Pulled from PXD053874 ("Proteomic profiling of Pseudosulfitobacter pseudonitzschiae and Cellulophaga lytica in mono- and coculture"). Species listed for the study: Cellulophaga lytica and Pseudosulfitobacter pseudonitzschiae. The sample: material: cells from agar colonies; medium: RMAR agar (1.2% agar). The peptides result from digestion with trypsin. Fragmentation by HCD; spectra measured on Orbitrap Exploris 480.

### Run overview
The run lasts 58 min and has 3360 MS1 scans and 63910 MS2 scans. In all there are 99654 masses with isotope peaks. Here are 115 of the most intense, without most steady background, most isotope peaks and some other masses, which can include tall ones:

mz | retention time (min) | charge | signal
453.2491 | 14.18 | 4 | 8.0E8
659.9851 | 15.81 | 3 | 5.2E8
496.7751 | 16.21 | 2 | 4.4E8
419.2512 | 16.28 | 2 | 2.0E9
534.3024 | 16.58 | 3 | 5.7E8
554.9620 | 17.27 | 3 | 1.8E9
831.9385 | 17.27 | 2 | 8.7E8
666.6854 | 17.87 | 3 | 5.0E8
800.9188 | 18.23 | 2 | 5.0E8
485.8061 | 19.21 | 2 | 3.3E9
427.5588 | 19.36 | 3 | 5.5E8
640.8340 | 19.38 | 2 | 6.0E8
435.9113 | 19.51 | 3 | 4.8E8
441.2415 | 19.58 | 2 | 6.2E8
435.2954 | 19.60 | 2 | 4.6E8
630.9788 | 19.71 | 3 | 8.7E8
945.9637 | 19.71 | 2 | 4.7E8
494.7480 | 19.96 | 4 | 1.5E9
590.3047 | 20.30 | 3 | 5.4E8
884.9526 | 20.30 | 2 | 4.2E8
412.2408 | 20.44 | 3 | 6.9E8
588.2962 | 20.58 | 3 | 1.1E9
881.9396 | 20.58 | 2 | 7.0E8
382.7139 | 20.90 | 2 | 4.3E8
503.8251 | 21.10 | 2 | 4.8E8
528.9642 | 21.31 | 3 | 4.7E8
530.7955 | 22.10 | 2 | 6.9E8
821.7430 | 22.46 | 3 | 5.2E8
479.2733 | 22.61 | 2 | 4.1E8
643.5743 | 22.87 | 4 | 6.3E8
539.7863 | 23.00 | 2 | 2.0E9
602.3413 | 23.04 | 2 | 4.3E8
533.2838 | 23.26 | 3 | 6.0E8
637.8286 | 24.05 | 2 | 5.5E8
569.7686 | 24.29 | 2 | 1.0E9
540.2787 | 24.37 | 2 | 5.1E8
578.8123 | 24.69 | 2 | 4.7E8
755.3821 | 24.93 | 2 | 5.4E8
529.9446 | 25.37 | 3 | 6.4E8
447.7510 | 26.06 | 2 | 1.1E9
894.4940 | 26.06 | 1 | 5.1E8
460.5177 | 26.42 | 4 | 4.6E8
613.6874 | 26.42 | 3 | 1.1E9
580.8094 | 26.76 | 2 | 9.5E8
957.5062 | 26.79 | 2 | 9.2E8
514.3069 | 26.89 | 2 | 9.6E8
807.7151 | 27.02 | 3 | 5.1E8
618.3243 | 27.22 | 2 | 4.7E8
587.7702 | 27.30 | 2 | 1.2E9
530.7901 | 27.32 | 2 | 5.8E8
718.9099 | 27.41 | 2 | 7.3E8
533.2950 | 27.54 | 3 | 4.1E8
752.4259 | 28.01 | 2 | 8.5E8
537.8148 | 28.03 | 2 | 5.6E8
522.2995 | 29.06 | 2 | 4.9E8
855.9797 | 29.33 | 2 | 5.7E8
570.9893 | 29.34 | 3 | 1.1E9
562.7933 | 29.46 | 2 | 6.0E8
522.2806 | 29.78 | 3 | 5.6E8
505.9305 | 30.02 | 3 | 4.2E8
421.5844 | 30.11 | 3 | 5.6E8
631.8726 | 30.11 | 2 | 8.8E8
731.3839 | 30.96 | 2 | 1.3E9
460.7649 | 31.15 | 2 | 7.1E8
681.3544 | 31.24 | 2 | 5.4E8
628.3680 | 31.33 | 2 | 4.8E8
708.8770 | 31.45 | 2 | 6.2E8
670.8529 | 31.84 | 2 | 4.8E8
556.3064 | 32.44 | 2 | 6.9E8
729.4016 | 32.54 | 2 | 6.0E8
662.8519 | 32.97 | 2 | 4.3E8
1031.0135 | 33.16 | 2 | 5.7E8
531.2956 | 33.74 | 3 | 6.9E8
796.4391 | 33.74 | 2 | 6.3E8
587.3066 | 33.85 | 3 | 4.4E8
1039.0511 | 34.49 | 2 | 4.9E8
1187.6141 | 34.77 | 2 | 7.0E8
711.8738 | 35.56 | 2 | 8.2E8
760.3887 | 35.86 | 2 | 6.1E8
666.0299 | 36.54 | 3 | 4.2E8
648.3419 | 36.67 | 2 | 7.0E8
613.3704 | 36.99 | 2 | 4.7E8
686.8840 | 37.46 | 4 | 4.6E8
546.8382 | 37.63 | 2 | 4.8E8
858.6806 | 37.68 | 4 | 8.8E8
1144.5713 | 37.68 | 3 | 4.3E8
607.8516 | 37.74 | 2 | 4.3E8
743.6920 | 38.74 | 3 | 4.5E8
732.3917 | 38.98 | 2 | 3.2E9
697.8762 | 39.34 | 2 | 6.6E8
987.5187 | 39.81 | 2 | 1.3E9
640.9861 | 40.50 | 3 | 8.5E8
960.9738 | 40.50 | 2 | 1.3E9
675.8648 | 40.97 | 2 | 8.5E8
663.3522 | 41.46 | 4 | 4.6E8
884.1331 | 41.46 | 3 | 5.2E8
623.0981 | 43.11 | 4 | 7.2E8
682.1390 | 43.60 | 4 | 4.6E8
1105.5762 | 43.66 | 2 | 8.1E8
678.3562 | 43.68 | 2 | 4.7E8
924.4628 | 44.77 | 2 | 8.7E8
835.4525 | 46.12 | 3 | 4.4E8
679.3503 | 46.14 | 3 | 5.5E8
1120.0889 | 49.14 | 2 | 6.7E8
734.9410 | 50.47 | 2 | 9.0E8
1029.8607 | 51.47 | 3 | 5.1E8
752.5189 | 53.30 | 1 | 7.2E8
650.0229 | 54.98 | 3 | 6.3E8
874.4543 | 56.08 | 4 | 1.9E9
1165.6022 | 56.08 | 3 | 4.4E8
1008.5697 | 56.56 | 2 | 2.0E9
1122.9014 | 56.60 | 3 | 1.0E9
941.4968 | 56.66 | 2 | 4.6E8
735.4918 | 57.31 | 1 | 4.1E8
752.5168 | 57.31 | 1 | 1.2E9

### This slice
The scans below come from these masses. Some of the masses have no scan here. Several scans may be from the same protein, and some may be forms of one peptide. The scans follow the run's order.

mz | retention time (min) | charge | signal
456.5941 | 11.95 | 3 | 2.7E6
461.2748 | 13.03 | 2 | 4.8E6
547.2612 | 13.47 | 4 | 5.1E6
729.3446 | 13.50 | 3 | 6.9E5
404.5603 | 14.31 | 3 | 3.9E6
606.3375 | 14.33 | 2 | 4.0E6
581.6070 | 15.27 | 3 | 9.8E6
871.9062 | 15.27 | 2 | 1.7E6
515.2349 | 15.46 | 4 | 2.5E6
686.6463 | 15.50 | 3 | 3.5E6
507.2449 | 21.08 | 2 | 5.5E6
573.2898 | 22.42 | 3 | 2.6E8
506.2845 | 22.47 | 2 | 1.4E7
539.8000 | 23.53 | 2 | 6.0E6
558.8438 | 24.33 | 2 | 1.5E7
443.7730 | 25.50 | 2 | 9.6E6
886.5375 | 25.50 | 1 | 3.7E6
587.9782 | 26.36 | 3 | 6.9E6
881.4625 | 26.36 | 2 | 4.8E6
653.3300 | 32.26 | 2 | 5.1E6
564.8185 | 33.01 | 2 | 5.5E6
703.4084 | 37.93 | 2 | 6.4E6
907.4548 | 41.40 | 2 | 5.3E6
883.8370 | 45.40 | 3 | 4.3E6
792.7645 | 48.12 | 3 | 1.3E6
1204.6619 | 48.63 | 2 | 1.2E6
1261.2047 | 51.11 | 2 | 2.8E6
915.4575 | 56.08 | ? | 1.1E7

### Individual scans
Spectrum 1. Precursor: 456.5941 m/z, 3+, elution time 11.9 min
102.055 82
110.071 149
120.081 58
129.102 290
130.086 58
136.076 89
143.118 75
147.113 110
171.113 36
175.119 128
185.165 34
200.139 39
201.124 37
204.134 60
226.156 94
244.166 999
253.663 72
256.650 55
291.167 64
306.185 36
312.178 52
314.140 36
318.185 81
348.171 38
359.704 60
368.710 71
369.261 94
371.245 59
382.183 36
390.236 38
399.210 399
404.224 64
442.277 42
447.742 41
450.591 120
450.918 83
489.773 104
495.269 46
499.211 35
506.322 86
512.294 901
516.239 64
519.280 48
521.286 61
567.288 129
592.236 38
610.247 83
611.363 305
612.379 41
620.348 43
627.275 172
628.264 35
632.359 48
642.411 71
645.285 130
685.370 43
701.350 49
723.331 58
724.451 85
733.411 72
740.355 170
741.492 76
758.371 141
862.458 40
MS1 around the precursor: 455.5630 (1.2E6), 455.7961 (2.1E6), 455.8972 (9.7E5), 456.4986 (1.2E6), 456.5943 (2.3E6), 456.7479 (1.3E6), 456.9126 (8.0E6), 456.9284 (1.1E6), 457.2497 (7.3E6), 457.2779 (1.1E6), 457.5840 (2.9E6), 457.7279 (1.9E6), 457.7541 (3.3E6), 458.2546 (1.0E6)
Interpreted peaks:
y1 147.113
y2 204.134
y3 291.167
y4 390.236
y5 519.280
y6 632.359
y7 733.411
y8 862.458
b3 369.261
b4 506.322
b4 2+ 253.663
b5 2+ 318.185
b6 2+ 368.710
b8 2+ 489.773
y1-H2O 129.102
y1-NH3 130.086
b6-H2O 2+ 359.704
p-H2O 3+ 450.591
p-NH3 3+ 450.918
immonium E 102.055
immonium H 110.071
Potential peptides:
#1 RIVHETLEVSGK | high
Probably co-isolated: EDKSGQLVLSHR, 3+, precursor 456.92. Ions: y1 175.119, y2 312.178, y3 399.210, y4 512.294, y5 611.363, b6 645.285, y6 724.451, b7 758.371

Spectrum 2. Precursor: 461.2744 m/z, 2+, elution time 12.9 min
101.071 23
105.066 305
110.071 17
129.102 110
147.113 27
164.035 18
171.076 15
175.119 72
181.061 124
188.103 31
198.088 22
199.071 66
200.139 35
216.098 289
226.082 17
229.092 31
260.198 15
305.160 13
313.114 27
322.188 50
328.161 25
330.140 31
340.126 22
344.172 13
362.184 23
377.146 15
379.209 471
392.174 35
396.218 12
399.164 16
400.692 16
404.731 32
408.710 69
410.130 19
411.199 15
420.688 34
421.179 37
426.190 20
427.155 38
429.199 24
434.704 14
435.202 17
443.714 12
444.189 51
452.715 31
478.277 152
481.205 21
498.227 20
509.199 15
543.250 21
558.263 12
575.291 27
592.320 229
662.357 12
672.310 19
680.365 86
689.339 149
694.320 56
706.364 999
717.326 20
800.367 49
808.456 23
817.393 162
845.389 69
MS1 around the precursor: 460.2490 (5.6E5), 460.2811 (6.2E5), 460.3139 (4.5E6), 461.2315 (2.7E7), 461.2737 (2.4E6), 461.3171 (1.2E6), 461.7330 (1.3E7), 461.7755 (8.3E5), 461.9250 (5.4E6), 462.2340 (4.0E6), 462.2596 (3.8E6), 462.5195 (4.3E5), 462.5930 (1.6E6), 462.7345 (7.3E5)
Interpreted peaks:
y1 147.113
y2 260.198
y5 680.365
y6 808.456
y6 2+ 404.731
b5 662.357
y1-H2O 129.102
y6-NH3 2+ 396.218
b6-H2O 2+ 379.209
immonium Q 101.071
Potential peptides:
#1 IKYEQLK | low
Probably co-isolated: SQNNVGFR, 2+, precursor 461.23. Ions: y1 175.119, b2 216.098, y2 322.188, b3 330.140, y4 478.277, b5 543.250, y5 592.320, y6 706.364

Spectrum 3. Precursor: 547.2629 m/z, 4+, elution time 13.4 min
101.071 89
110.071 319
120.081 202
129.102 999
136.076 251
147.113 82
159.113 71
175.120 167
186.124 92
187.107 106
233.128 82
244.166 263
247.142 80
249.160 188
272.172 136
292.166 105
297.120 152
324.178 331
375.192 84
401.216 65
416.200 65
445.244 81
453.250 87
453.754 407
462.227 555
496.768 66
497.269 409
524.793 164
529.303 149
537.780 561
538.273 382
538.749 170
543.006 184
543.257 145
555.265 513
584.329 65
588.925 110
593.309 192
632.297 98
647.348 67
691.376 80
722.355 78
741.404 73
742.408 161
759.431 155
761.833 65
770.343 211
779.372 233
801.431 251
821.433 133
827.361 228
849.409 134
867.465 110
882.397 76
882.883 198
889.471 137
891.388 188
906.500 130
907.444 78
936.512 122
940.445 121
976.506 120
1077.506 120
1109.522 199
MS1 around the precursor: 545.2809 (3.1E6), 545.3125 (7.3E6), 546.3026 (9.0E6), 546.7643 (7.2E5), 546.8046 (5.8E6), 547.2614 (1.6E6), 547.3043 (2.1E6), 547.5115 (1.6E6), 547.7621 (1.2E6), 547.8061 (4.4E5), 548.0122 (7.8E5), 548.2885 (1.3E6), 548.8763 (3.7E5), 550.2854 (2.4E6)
Interpreted peaks:
y1 175.120
y4 462.227
y6 647.348
y6 2+ 324.178
y8 849.409
y10 1109.522
y10 2+ 555.265
y11 3+ 416.200
y14 2+ 827.361
y15 2+ 891.388
y16 3+ 632.297
b2 292.166
b7 940.445
b8 1077.506
b12 2+ 770.343
y15-H2O 2+ 882.397
y15-NH3 2+ 882.883
b12-NH3 2+ 761.833
p-NH3 4+ 543.006
immonium Q 101.071
immonium H 110.071
immonium Y 136.076
p-NH3 4+ isotope 543.257
Potential peptides:
#1 KYIQDEYHPYSDGKSAER | high

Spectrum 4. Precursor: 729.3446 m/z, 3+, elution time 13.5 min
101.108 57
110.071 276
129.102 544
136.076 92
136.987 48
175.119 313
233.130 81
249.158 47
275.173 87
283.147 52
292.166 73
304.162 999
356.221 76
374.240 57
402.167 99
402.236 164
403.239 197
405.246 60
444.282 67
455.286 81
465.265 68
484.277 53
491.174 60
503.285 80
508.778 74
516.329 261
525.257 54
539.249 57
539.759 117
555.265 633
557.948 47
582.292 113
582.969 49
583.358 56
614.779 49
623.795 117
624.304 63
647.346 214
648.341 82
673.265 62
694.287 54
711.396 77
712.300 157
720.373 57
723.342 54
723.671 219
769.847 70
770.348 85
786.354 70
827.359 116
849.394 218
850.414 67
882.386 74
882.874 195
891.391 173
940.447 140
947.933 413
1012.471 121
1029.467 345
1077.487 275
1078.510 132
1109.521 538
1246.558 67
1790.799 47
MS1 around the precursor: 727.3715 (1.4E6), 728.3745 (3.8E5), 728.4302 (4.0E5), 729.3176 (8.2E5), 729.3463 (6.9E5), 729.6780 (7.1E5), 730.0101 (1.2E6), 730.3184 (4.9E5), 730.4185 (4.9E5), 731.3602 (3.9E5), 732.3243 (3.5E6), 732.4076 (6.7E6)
The same neutral mass as scan 3, in a different charge state and at about the same time. Shared peaks include scan 3's b12 2+, y1, y6, y8, y10, y10 2+, y14 2+ and y15 2+.
Interpreted peaks:
y1 175.119
y2 304.162
y6 647.346
y8 849.394
y9 1012.471
y10 1109.521
y10 2+ 555.265
y11 2+ 623.795
y13 2+ 769.847
y14 2+ 827.359
y15 2+ 891.391
y16 2+ 947.933
y17 2+ 1029.467
b2 292.166
b3 405.246
b5 648.341
b7 940.447
b8 1077.487
b8 2+ 539.249
b12 2+ 770.348
y11-H2O 2+ 614.779
y15-H2O 2+ 882.386
y15-NH3 2+ 882.874
a1 101.108
p-H2O 3+ 723.342
p-NH3 3+ 723.671
immonium H 110.071
immonium Y 136.076
Potential peptides:
#1 KYIQDEYHPYSDGKSAER | high

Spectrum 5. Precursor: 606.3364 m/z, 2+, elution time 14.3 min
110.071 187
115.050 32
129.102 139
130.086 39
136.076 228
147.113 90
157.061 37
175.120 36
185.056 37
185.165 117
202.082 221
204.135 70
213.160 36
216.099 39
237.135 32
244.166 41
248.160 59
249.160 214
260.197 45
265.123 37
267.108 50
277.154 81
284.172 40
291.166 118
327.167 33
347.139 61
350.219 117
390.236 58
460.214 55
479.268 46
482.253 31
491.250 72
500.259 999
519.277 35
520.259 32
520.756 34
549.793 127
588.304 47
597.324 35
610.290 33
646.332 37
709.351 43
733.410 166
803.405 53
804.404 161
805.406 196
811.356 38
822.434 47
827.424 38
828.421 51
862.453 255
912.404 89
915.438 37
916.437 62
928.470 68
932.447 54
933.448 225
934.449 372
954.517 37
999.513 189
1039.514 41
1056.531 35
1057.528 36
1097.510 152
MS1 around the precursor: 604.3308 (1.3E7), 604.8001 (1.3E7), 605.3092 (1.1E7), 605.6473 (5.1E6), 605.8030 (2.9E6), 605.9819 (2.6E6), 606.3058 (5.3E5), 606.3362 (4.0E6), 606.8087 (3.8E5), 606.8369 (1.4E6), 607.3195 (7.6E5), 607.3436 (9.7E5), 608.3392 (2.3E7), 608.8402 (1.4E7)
Against scan 1, this peptide measures about 156.10 Da lighter. Shared peaks include that scan's y1, y2, y3, y4, y5, y7 and y8. Moved by the same mass: that scan's b3 to 213.160 (b2 here), b4 to 350.219 (b3 here).
Interpreted peaks:
y1 147.113
y2 204.135
y3 291.166
y4 390.236
y5 519.277
y7 733.410
y8 862.453
y9 999.513
y9 2+ 500.259
y10 2+ 549.793
b2 213.160
b3 350.219
b7 822.434
y1-H2O 129.102
y1-NH3 130.086
y9-H2O 2+ 491.250
a2 185.165
int(VH) 237.135
int(HE) 267.108
immonium H 110.071
Potential peptides:
#1 IVHETLEVSGK | high

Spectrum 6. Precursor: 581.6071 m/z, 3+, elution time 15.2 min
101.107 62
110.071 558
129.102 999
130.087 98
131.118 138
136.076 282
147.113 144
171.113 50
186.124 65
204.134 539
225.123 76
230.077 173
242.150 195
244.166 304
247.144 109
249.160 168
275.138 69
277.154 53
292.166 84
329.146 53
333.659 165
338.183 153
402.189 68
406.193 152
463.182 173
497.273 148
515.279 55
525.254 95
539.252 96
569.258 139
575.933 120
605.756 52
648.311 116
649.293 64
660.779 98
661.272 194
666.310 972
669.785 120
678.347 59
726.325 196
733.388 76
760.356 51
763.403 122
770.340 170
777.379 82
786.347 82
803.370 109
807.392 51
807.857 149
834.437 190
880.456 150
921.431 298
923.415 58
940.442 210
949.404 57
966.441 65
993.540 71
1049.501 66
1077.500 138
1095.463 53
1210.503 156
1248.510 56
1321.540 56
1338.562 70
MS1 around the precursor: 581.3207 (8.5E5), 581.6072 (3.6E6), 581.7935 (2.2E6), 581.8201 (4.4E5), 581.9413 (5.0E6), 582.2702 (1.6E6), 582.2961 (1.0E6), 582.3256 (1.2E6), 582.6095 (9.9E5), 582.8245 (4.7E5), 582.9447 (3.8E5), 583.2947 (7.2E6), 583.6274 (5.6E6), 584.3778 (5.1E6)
Relative to scan 4, this peptide measures about 443.21 Da lighter. Shared peaks include that scan's b2, b7, b8, b8 2+ and b12 2+. Moved by the same mass, divided by the ion's charge: scan 4's y6 to 204.134 (y2 here), y9 to 569.258 (y5 here), y10 to 666.310 (y6 here), y10 2+ to 333.659 (y6 2+ here), y11 2+ to 402.189 (y7 2+ here).
Interpreted peaks:
y1 147.113
y2 204.134
y4 406.193
y5 569.258
y6 666.310
y6 2+ 333.659
y7 803.370
y7 2+ 402.189
y8 966.441
y10 1210.503
y10 2+ 605.756
y11 1338.562
y11 2+ 669.785
y12 2+ 726.325
y13 2+ 807.857
b2 292.166
b6 777.379
b7 940.442
b8 1077.500
b8 2+ 539.252
b12 2+ 770.340
y1-H2O 129.102
y1-NH3 130.087
y2-H2O 186.124
y7-NH3 786.347
y8-NH3 949.404
y11-NH3 1321.540
y11-H2O 2+ 660.779
y11-NH3 2+ 661.272
b2-NH3 275.138
b6-NH3 760.356
b7-NH3 923.415
a1 101.107
a8 1049.501
p-NH3 3+ 575.933
int(IQ) 242.150
int(YI-CO) 249.160
int(YI) 277.154
int(PYSD) 463.182
immonium H 110.071
immonium Y 136.076
Potential peptides:
#1 KYIQDEYHPYSDGK | high

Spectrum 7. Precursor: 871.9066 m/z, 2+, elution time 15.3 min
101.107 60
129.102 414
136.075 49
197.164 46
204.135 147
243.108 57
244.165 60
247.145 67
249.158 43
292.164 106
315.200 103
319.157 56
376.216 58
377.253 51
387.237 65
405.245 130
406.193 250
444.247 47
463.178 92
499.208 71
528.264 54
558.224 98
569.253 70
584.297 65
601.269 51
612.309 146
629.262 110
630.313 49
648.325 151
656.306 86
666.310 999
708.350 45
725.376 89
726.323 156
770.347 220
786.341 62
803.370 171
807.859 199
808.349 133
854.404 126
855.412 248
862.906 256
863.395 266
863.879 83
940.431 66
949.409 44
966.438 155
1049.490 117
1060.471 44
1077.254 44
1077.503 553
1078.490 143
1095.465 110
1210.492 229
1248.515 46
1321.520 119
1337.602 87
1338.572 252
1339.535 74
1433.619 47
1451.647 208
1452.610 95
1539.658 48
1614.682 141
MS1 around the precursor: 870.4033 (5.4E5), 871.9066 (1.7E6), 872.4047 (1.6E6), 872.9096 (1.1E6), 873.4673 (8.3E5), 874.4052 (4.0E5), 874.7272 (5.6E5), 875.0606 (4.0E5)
Same neutral mass as scan 6, at another charge and at about the same time. Recurring here: that scan's y5, y6, y7, y8, y10, y11, y12 2+ and y13 2+.
Interpreted peaks:
y2 204.135
y3 319.157
y4 406.193
y5 569.253
y6 666.310
y7 803.370
y8 966.438
y9 1095.465
y10 1210.492
y11 1338.572
y12 1451.647
y12 2+ 726.323
y13 1614.682
y13 2+ 807.859
b2 292.164
b3 405.245
b5 648.325
b7 940.431
b8 1077.503
b10 1337.602
b12 1539.658
b12 2+ 770.347
y1-H2O 129.102
y7-NH3 786.341
y8-NH3 949.409
y11-NH3 1321.520
y12-H2O 1433.619
b3-H2O 387.237
b5-H2O 630.313
b8-NH3 1060.471
a1 101.107
a3 377.253
p-H2O 2+ 862.906
p-NH3 2+ 863.395
int(PYSD) 463.178
immonium Y 136.075
Potential peptides:
#1 KYIQDEYHPYSDGK | high

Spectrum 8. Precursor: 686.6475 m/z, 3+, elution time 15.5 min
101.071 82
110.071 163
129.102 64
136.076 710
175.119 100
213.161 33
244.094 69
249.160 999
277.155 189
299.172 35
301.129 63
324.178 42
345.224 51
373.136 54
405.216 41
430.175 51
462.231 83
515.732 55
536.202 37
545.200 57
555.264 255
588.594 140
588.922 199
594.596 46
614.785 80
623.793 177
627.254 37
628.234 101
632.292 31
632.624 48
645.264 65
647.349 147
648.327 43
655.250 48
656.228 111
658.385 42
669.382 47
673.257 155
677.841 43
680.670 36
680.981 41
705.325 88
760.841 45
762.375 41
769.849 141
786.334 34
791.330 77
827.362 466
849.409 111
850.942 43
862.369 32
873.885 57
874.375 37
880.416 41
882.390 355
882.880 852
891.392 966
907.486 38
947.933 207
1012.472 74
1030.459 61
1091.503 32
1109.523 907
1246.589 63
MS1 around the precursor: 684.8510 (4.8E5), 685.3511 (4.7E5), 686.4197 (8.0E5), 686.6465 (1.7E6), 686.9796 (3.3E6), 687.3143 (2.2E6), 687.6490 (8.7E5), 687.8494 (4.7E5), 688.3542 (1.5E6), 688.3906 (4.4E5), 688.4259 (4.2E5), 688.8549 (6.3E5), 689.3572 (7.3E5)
Relative to scan 4, this peptide measures about 128.09 Da lighter. The peaks in common include scan 4's y9, y10, y10 2+, y11 2+, y13 2+, y14 2+, y15 2+ and y16 2+. Shifted by that mass: that scan's b3 to 277.155 (b2 here).
Interpreted peaks:
y1 175.119
y4 462.231
y6 647.349
y6 2+ 324.178
y7 762.375
y8 849.409
y9 1012.472
y10 1109.523
y10 2+ 555.264
y11 1246.589
y11 2+ 623.793
y12 2+ 705.325
y13 2+ 769.849
y14 2+ 827.362
y15 2+ 891.392
y15 3+ 594.596
y16 2+ 947.933
y16 3+ 632.292
b2 277.155
b3 405.216
y11-H2O 2+ 614.785
y13-H2O 2+ 760.841
y15-H2O 2+ 882.390
y15-NH3 2+ 882.880
a2 249.160
int(QD) 244.094
int(YH) 301.129
int(QDE) 373.136
int(EYH) 430.175
int(QDEY) 536.202
int(DEYH) 545.200
immonium Q 101.071
immonium H 110.071
immonium Y 136.076
y16 3+ isotope 632.624
Potential peptides:
#1 YIQDEYHPYSDGKSAER | high

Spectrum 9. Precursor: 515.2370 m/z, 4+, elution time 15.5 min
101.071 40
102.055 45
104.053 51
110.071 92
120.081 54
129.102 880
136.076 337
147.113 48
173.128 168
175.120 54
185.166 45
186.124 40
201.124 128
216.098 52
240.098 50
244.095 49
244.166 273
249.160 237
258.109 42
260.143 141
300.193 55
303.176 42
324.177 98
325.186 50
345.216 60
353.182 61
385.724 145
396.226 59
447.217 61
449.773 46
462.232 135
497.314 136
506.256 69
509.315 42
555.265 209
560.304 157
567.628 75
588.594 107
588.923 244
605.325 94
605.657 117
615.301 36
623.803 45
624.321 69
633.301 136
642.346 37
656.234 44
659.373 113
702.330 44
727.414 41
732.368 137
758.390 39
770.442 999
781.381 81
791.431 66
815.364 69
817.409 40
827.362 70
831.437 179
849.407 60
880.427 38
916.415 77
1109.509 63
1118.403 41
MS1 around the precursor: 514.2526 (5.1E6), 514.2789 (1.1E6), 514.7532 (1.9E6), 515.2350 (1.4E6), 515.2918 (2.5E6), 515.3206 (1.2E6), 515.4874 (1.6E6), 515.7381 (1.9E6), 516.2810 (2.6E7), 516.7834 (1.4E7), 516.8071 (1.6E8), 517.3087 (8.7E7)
Same neutral mass as scan 8, in a different charge state and at about the same time. Shared peaks include scan 8's y1, y4, y6 2+, y8, y10 2+ and y14 2+.
Interpreted peaks:
y1 175.120
y4 462.232
y6 2+ 324.177
y8 849.407
y10 2+ 555.265
y14 2+ 827.362
a2 249.160
immonium Q 101.071
immonium E 102.055
immonium H 110.071
immonium Y 136.076
Potential peptides:
#1 YIQDEYHPYSDGKSAER | fairly high

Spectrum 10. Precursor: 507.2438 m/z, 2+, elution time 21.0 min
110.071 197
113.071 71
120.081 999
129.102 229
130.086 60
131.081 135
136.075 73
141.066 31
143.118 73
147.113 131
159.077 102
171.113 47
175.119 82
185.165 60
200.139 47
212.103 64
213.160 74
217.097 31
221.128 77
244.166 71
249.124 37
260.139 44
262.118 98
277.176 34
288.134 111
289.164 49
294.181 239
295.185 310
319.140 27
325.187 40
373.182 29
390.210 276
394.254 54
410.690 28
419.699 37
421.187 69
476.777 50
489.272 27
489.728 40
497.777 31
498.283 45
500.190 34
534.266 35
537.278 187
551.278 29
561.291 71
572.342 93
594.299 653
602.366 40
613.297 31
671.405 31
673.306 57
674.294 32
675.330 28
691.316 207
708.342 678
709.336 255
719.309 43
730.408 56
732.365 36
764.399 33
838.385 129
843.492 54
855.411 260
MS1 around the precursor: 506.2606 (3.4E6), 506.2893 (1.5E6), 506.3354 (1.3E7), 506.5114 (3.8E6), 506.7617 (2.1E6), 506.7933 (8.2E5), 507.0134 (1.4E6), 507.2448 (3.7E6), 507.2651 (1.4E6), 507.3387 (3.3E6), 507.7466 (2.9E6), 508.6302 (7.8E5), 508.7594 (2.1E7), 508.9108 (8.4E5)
Interpreted peaks:
y1 175.119
y2 289.164
y3 390.210
y4 537.278
y5 594.299
y6 708.342
y7 855.411
b2 159.077
y3-NH3 373.182
y4-H2O 2+ 260.139
y6-NH3 691.316
y7-NH3 838.385
y7-NH3 2+ 419.699
b2-H2O 141.066
b3-H2O 288.134
a2 131.081
int(TF-CO) 221.128
int(TF) 249.124
int(FN) 262.118
int(FNG) 319.140
immonium F 120.081
Potential peptides:
#1 GTFNGFTNR | high

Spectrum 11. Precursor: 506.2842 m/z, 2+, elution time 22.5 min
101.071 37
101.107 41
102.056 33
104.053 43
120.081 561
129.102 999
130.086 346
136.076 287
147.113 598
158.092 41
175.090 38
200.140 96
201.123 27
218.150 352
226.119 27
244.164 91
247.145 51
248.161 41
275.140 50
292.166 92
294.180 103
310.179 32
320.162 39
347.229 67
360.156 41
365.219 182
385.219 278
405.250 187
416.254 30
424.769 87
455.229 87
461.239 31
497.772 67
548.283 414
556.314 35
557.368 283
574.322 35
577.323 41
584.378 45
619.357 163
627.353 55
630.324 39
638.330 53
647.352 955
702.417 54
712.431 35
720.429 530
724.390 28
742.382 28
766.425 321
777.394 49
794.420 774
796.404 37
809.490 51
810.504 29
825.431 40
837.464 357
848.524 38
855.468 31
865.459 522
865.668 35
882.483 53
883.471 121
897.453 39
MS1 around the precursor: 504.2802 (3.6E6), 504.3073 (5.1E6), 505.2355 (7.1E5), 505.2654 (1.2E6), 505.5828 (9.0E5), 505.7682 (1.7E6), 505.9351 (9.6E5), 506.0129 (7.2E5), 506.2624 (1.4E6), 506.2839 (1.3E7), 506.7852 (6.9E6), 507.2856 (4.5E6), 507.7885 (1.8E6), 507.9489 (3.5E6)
Interpreted peaks:
y1 147.113
y2 218.150
y3 365.219
y5 627.353
y6 742.382
y7 855.468
b3 385.219
b4 548.283
b5 647.352
b6 794.420
b7 865.459
y1-H2O 129.102
y1-NH3 130.086
y2-H2O 200.140
y2-NH3 201.123
b5-NH3 630.324
b6-NH3 777.394
a5 619.357
a6 766.425
a7 837.464
p-NH3 2+ 497.772
int(VF) 247.145
immonium K 101.107
immonium F 120.081
immonium Y 136.076
Potential peptides:
#1 RIDYVFAK | high

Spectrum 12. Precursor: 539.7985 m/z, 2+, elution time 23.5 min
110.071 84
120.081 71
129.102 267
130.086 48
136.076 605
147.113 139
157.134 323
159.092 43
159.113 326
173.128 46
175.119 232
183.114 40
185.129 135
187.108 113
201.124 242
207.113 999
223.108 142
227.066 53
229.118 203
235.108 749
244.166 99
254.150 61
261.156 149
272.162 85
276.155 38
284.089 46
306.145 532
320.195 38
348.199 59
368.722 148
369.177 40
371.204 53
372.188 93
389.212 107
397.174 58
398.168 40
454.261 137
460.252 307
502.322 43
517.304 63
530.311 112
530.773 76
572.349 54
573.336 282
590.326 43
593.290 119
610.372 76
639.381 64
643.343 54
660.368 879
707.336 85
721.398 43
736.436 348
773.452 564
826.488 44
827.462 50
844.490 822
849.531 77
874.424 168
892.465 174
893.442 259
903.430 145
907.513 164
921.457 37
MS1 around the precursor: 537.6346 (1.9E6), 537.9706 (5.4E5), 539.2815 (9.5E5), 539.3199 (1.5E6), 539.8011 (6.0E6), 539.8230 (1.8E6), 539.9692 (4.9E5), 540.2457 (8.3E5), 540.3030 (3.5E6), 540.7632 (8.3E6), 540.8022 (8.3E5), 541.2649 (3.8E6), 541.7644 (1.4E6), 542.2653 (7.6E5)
Interpreted peaks:
y1 147.113
y2 261.156
y3 389.212
y4 460.252
y5 573.336
y6 660.368
y7 773.452
y8 844.490
b2 235.108
b3 306.145
y1-H2O 129.102
y1-NH3 130.086
y3-H2O 371.204
y3-NH3 372.188
y6-NH3 643.343
y8-NH3 827.462
a2 207.113
int(AL-CO) 157.134
int(LS-CO) 173.128
int(LS-H2O) 183.114
int(AL) 185.129
int(LS) 201.124
int(ALS-H2O) 254.150
int(ALS) 272.162
immonium Y 136.076
Potential peptides:
#1 AYALSLAQNK | high

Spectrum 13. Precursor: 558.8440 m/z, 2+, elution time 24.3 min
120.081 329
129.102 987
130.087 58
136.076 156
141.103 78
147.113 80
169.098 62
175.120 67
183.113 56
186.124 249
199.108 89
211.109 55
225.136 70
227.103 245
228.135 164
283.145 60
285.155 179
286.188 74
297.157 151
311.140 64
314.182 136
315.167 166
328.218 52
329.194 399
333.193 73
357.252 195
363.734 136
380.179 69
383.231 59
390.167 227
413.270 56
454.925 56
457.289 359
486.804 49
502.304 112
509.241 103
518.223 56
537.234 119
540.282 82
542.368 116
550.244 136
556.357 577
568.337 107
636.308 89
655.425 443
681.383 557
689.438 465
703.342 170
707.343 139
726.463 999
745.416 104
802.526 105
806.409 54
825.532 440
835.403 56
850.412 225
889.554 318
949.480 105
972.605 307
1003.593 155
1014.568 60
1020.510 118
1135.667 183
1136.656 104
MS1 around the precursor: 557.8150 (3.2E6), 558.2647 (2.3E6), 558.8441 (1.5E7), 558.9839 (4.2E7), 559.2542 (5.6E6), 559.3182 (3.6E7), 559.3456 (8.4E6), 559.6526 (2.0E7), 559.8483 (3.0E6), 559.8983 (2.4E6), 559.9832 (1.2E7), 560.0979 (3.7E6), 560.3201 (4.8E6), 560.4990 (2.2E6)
Interpreted peaks:
y1 147.113
y3 357.252
y5 542.368
y6 689.438
y7 802.526
y8 889.554
y9 1003.593
y9 2+ 502.304
b2 228.135
b3 315.167
y1-H2O 129.102
y1-NH3 130.087
b2-NH3 211.109
b3-H2O 297.157
int(FGK) 333.193
immonium F 120.081
Potential peptides:
#1 INSIFGKPIK | high
Probably co-isolated: GKGAPEYFVAVVKPGR, 3+, precursor 558.98. Ions: y1 175.120, b2 186.124, b4 314.182, y3 329.194, y4 457.289, b6 540.282, y5 556.357, y6 655.425, b7 703.342, y7 726.463, y8 825.532, b8 850.412, b9 949.480, y9 972.605, y10 1135.667

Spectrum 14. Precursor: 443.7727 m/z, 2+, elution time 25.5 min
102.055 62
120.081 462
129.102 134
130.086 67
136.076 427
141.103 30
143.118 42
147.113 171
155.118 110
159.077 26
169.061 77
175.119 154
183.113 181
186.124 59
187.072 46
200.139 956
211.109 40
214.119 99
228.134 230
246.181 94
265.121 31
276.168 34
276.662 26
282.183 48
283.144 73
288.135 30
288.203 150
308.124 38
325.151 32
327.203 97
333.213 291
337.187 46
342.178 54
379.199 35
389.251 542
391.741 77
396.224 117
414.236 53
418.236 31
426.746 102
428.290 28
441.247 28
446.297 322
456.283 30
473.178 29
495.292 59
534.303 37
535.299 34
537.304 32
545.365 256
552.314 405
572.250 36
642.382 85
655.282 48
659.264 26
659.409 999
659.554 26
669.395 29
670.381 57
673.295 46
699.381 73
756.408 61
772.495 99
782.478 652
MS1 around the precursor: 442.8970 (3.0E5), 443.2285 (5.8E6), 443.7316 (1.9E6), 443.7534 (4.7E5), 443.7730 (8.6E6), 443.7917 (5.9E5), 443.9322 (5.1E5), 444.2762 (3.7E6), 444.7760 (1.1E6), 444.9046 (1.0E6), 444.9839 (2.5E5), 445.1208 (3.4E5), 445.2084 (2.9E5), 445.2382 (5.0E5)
Interpreted peaks:
y1 147.113
y2 246.181
y3 333.213
y4 446.297
y5 545.365
y6 659.409
y7 772.495
b2 228.134
b3 342.178
b4 441.247
y1-H2O 129.102
y1-NH3 130.086
y4-H2O 428.290
y6-NH3 642.382
b2-NH3 211.109
b3-NH3 325.151
b5-NH3 537.304
a2 200.139
int(NV-CO) 186.124
int(NV) 214.119
int(LNV) 327.203
int(NVLS) 414.236
Potential peptides:
#1 NLNVLSVK | high
Probably co-isolated: EGFYTIR, 2+, precursor 443.23. Ions: y1 175.119, b2 187.072, y2 288.203, y3 389.251, y4 552.314, y5 699.381, y6 756.408

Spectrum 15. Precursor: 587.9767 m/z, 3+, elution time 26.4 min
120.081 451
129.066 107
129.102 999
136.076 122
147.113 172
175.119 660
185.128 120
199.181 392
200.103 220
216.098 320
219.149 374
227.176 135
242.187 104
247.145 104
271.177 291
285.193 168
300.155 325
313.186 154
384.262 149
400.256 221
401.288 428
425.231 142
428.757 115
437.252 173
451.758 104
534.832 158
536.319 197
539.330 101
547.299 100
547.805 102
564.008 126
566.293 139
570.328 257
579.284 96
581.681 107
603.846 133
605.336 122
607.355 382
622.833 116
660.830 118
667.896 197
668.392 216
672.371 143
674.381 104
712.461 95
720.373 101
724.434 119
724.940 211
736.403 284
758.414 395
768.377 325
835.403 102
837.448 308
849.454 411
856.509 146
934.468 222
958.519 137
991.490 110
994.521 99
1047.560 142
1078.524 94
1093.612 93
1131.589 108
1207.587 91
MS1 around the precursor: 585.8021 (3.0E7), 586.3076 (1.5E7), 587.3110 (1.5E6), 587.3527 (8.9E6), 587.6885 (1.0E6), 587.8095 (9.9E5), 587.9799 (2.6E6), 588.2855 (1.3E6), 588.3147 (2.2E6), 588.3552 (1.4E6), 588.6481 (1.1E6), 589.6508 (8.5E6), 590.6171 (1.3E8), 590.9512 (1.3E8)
Interpreted peaks:
y1 147.113
y5 605.336
y7 849.454
y7 2+ 425.231
y9 1078.524
y10 1207.587
y11 2+ 660.830
y13 2+ 768.377
b2 227.176
y1-H2O 129.102
a2 199.181
immonium F 120.081
Potential peptides:
#1 IITNLENDPFSSQRK | high

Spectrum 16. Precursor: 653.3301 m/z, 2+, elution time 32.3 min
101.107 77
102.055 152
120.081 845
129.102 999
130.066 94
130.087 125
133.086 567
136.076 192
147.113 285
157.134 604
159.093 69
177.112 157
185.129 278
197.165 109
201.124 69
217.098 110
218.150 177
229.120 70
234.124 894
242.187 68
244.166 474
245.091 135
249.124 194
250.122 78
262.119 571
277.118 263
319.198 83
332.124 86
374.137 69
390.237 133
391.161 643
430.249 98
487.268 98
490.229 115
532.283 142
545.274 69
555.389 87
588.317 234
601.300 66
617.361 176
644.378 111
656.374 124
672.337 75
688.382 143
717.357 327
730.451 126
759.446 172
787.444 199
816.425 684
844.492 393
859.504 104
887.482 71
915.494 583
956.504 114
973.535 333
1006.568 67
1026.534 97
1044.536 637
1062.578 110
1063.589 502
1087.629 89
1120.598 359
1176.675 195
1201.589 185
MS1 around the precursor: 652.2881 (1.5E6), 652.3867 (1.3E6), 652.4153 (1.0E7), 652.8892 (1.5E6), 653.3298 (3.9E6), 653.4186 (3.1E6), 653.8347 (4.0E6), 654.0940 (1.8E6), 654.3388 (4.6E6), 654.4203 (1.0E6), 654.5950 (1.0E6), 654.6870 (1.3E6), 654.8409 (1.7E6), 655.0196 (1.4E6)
Interpreted peaks:
y1 147.113
y2 244.166
y3 430.249
y4 487.268
y5 588.317
y6 717.357
y7 816.425
y8 915.494
y9 1044.536
b2 262.119
b3 391.161
b4 490.229
y1-H2O 129.102
y1-NH3 130.087
y9-H2O 1026.534
b2-NH3 245.091
b3-NH3 374.137
a2 234.124
int(EV-CO) 201.124
int(EV) 229.120
int(FE-CO) 249.124
int(FE) 277.118
immonium K 101.107
immonium E 102.055
immonium F 120.081
immonium W 159.093
Potential peptides:
#1 NFEVVETGWPK | high
Probably co-isolated: AIFENLNLATAK, 2+, precursor 652.87. Ions: b2 185.129, y2 218.150, y3 319.198, y4 390.237, y6 617.361, y7 730.451, y8 844.492, y9 973.535, y10 1120.598

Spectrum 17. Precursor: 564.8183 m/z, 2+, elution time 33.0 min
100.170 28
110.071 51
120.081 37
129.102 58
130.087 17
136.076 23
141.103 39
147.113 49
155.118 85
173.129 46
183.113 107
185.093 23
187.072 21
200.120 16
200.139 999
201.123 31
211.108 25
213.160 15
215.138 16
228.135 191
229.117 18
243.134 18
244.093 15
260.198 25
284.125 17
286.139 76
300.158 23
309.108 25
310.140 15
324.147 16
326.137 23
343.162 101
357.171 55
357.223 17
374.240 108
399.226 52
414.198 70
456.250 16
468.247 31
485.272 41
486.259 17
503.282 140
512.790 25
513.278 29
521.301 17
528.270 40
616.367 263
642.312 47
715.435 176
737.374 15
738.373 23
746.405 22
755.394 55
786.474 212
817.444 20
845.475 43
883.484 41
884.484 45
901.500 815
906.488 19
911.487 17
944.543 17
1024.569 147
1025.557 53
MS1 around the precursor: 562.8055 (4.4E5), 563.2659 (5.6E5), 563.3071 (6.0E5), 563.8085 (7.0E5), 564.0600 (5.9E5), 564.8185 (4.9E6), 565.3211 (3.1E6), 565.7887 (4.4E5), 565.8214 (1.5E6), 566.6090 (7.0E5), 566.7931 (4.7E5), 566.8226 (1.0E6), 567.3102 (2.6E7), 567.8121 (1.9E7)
Interpreted peaks:
y1 147.113
y2 260.198
y3 374.240
y4 503.282
y5 616.367
y6 715.435
y7 786.474
y8 901.500
b2 228.135
b3 343.162
b4 414.198
b7 755.394
y1-H2O 129.102
y1-NH3 130.087
y4-H2O 485.272
y4-NH3 486.259
y8-H2O 883.484
b2-NH3 211.108
b3-NH3 326.137
b7-NH3 738.373
a2 200.139
int(DA) 187.072
int(ID-CO) 201.123
int(VI) 213.160
int(IE-CO) 215.138
int(ID) 229.117
int(IE) 243.134
int(EN) 244.093
int(DAV) 286.139
int(IDA) 300.158
int(IDAV) 399.226
y8-H2O isotope 884.484
Potential peptides:
#1 NIDAVIENLK | high

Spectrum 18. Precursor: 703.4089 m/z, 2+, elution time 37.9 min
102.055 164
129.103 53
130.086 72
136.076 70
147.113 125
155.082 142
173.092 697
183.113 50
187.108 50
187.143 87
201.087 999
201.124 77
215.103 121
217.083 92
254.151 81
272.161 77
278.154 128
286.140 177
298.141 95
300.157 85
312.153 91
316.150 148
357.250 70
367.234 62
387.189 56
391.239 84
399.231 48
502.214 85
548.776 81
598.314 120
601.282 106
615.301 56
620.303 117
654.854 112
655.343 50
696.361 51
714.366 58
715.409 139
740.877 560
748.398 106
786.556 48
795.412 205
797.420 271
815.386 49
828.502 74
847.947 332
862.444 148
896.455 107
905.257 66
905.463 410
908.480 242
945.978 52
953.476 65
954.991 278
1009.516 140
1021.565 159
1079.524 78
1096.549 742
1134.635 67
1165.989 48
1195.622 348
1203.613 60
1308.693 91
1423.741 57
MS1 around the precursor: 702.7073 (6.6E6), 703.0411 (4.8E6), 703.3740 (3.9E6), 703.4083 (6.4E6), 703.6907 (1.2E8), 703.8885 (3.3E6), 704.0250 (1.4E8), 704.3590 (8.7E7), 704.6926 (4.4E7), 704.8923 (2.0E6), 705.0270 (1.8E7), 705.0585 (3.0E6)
Interpreted peaks:
y6 795.412
y7 908.480
y8 1021.565
y9 1134.635
b2 201.124
b3 272.161
y3-H2O 399.231
b2-H2O 183.113
b3-H2O 254.151
b4-H2O 367.234
immonium E 102.055
immonium Y 136.076
Potential peptides:
#1 LSALLITYNEIR | fairly high

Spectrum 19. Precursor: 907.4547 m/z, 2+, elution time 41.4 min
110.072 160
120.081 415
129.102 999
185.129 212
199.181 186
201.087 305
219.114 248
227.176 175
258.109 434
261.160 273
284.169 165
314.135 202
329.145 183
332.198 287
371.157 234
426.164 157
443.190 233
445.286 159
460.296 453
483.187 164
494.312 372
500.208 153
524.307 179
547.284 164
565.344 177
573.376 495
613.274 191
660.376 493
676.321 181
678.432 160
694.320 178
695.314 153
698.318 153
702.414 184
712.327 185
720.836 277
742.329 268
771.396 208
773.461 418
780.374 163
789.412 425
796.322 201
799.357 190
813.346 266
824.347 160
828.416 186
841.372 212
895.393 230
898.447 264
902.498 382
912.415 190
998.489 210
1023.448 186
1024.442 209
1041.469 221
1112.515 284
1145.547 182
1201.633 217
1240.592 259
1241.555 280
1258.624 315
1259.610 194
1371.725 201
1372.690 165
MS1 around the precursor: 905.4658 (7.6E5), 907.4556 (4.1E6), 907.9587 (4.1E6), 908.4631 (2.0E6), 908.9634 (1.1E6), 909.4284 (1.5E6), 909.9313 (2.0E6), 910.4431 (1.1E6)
Interpreted peaks: none made
Potential peptides: unidentified

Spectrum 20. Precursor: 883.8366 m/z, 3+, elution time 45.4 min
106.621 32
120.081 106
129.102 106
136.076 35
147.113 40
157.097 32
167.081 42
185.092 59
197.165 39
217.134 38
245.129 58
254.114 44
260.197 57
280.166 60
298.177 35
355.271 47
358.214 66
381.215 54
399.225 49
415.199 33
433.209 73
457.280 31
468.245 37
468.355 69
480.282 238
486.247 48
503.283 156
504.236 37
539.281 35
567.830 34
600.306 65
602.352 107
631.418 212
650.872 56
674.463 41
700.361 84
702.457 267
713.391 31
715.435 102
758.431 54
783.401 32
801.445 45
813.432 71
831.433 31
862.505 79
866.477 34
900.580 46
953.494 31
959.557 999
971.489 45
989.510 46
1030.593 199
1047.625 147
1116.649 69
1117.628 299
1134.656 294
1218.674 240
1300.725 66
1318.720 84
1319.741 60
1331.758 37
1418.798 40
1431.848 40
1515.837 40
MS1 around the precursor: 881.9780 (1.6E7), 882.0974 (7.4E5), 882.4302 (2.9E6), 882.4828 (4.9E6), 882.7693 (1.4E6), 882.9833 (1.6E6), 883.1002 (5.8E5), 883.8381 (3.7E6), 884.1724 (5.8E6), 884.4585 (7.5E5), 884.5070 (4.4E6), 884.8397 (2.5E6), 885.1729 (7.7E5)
Interpreted peaks:
y1 147.113
y2 260.197
y4 503.283
y5 602.352
y6 715.435
y7 862.505
y8 959.557
y8 2+ 480.282
y9 1030.593
y10 1117.628
y11 1218.674
y12 1331.758
y13 1418.798
y14 1515.837
y14 2+ 758.431
b3 355.271
b4 468.355
b5 631.418
b6 702.457
b9 1047.625
b10 1134.656
b10 2+ 567.830
y1-H2O 129.102
y16-H2O 2+ 866.477
b10-H2O 1116.649
b12-H2O 1300.725
b12-H2O 2+ 650.872
b15-H2O 2+ 801.445
a6 674.463
int(SP-CO) 157.097
int(SP-H2O) 167.081
int(SP) 185.092
int(PF-CO) 217.134
int(PF) 245.129
int(PSL-H2O) 280.166
int(PSL) 298.177
int(PFL) 358.214
int(PSLT) 399.225
int(YAPT) 433.209
int(PFLV) 457.280
immonium F 120.081
immonium Y 136.076
Potential peptides:
#1 KIILYAPTFSPSLTSAPFLVNEIK | high

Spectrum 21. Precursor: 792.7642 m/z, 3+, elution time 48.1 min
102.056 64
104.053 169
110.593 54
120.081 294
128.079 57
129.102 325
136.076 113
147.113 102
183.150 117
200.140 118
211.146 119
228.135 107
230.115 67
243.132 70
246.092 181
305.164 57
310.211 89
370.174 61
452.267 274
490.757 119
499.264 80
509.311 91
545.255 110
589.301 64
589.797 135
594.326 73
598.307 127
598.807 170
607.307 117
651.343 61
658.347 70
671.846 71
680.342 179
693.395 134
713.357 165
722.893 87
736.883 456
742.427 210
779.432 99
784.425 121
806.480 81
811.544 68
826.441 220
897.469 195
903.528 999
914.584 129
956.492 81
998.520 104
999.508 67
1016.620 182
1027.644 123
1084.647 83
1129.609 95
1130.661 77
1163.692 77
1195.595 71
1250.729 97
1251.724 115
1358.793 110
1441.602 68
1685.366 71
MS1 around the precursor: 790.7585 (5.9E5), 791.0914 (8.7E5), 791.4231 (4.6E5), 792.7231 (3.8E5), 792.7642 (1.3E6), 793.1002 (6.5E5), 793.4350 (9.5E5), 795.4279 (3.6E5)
Interpreted peaks: none made
Potential peptides: not identified

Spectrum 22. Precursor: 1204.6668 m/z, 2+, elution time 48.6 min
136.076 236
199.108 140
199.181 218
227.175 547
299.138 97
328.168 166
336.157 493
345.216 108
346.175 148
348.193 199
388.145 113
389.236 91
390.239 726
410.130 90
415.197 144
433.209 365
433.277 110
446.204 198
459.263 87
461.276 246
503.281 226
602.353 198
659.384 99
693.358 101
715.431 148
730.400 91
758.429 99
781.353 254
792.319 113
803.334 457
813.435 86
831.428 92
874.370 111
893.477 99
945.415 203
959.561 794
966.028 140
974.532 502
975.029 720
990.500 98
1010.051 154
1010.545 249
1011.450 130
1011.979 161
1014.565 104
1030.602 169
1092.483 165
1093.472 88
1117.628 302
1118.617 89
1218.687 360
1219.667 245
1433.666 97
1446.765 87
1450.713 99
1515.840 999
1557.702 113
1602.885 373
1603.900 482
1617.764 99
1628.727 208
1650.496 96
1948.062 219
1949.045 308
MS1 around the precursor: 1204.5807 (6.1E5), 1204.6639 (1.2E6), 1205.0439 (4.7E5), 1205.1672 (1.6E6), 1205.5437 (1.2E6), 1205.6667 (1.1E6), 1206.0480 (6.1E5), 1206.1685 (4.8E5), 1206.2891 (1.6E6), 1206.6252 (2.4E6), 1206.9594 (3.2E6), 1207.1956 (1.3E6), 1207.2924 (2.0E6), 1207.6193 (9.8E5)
Relative to scan 20, the neutral mass is about 241.17 Da lighter. Shared peaks include scan 20's y5, y6, y8, y9, y10, y11, y14 and y14 2+. Moved by the same mass: that scan's b5 to 390.239 (b3 here), b6 to 461.276 (b4 here), b10 to 893.477 (b8 here).
Interpreted peaks:
y3 389.236
y4 503.281
y5 602.353
y6 715.431
y8 959.561
y9 1030.602
y10 1117.628
y11 1218.687
y14 1515.840
y14 2+ 758.429
y15 1602.885
y18 1948.062
y18 2+ 974.532
y19 2+ 1010.051
b2 227.175
b3 390.239
b4 461.276
b6 659.384
b8 893.477
y18-NH3 2+ 966.028
a2 199.181
int(PT) 199.108
int(PTF-H2O) 328.168
int(TFS) 336.157
int(PTF) 346.175
int(LYA) 348.193
int(YAPT) 433.209
immonium Y 136.076
y18 2+ isotope 975.029
y19 2+ isotope 1010.545
y15 isotope 1603.900
Potential peptides:
#1 ILYAPTFSPSLTSAPFLVNEIK | high

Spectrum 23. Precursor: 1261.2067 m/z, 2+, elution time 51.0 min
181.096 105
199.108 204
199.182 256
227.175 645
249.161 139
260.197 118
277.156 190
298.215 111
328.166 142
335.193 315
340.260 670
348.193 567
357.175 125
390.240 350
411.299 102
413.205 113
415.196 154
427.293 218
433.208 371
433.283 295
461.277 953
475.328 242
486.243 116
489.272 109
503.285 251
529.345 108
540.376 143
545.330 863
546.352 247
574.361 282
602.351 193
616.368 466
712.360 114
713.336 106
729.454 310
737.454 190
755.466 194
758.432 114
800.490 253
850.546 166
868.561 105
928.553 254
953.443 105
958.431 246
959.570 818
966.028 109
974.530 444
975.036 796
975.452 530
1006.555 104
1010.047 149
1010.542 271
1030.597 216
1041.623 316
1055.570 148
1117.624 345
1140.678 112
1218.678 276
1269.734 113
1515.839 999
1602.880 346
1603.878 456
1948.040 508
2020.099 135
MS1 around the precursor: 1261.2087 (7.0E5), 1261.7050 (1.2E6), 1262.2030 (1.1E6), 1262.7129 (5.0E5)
Compared with scan 22, this peptide measures about 113.08 Da heavier. Recurring here: scan 22's y10, y11, y14, y14 2+, y15, y18, y18 2+ and y19 2+. Shifted by that mass: that scan's b4 to 574.361 (b5 here), b8 to 1006.555 (b9 here).
Interpreted peaks:
y2 260.197
y4 503.285
y5 602.351
y8 959.570
y9 1030.597
y10 1117.624
y11 1218.678
y14 1515.839
y14 2+ 758.432
y15 1602.880
y18 1948.040
y18 2+ 974.530
y19 2+ 1010.047
b2 227.175
b3 340.260
b5 574.361
b9 1006.555
y18-NH3 2+ 966.028
a2 199.182
int(LYA) 348.193
int(NEI) 357.175
int(ILY) 390.240
int(YAPT) 433.208
int(ILYA) 461.277
y18 2+ isotope 975.036
y19 2+ isotope 1010.542
y15 isotope 1603.878
Potential peptides:
#1 IILYAPTFSPSLTSAPFLVNEIK | high

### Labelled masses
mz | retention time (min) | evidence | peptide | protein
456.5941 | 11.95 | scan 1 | RIVHETLEVSGK | Glycosyl transferase family 2 (F0RFH5)
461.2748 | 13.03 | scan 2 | IKYEQLK (only a guess) | Glycosyl transferase family 2 (F0RFH5), if the peptide is right
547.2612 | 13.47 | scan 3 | KYIQDEYHPYSDGKSAER | Glycosyl transferase family 2 (F0RFH5)
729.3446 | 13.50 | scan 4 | KYIQDEYHPYSDGKSAER | Glycosyl transferase family 2 (F0RFH5)
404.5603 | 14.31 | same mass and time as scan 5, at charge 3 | IVHETLEVSGK | Glycosyl transferase family 2 (F0RFH5)
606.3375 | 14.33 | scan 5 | IVHETLEVSGK | Glycosyl transferase family 2 (F0RFH5)
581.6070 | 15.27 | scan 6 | KYIQDEYHPYSDGK | Glycosyl transferase family 2 (F0RFH5)
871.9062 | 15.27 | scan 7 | KYIQDEYHPYSDGK | Glycosyl transferase family 2 (F0RFH5)
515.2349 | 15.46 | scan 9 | YIQDEYHPYSDGKSAER | Glycosyl transferase family 2 (F0RFH5)
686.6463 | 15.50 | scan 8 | YIQDEYHPYSDGKSAER | Glycosyl transferase family 2 (F0RFH5)
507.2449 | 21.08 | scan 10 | GTFNGFTNR | Endonuclease/exonuclease/phosphatase (F0RI49)
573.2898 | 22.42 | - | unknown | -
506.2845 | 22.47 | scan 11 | RIDYVFAK | Endonuclease/exonuclease/phosphatase (F0RI49)
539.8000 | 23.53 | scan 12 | AYALSLAQNK | Glycosyl transferase family 2 (F0RFH5)
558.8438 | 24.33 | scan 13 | INSIFGKPIK | Glycosyl transferase family 2 (F0RFH5)
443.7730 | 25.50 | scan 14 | NLNVLSVK | Endonuclease/exonuclease/phosphatase (F0RI49)
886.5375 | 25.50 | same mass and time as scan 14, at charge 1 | NLNVLSVK | Endonuclease/exonuclease/phosphatase (F0RI49)
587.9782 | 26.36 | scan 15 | IITNLENDPFSSQRK | Glycosyl transferase family 2 (F0RFH5)
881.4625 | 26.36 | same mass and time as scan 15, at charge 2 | IITNLENDPFSSQRK | Glycosyl transferase family 2 (F0RFH5)
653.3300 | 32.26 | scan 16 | NFEVVETGWPK | Glycosyl transferase family 2 (F0RFH5)
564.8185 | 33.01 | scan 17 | NIDAVIENLK | Glycosyl transferase family 2 (F0RFH5)
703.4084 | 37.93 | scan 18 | LSALLITYNEIR | Glycosyl transferase family 2 (F0RFH5)
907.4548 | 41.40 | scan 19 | unknown | -
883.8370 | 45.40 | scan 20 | KIILYAPTFSPSLTSAPFLVNEIK | Glycosyl transferase family 2 (F0RFH5)
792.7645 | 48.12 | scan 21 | unknown | -
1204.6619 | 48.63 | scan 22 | ILYAPTFSPSLTSAPFLVNEIK | Glycosyl transferase family 2 (F0RFH5)
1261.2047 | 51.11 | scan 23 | IILYAPTFSPSLTSAPFLVNEIK | Glycosyl transferase family 2 (F0RFH5)
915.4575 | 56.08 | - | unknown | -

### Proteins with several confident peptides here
- Scans 1, 3, 4, 5, 6, 7, 8, 9, 12, 13, 15, 16, 17, 18, 20, 22 and 23: 14 peptides of Glycosyl transferase family 2 (Celly_0082, F0RFH5). These scans cover residues 123-133, 159-182, 279-310, 338-347, 358-379, 420-429 and 500-511 of its 608 residues. Scan 2 may belong here too.
- Scans 10, 11 and 14: 3 peptides of Endonuclease/exonuclease/phosphatase (Celly_2513, F0RI49). These scans cover residues 226-234 and 239-254 of its 279 residues.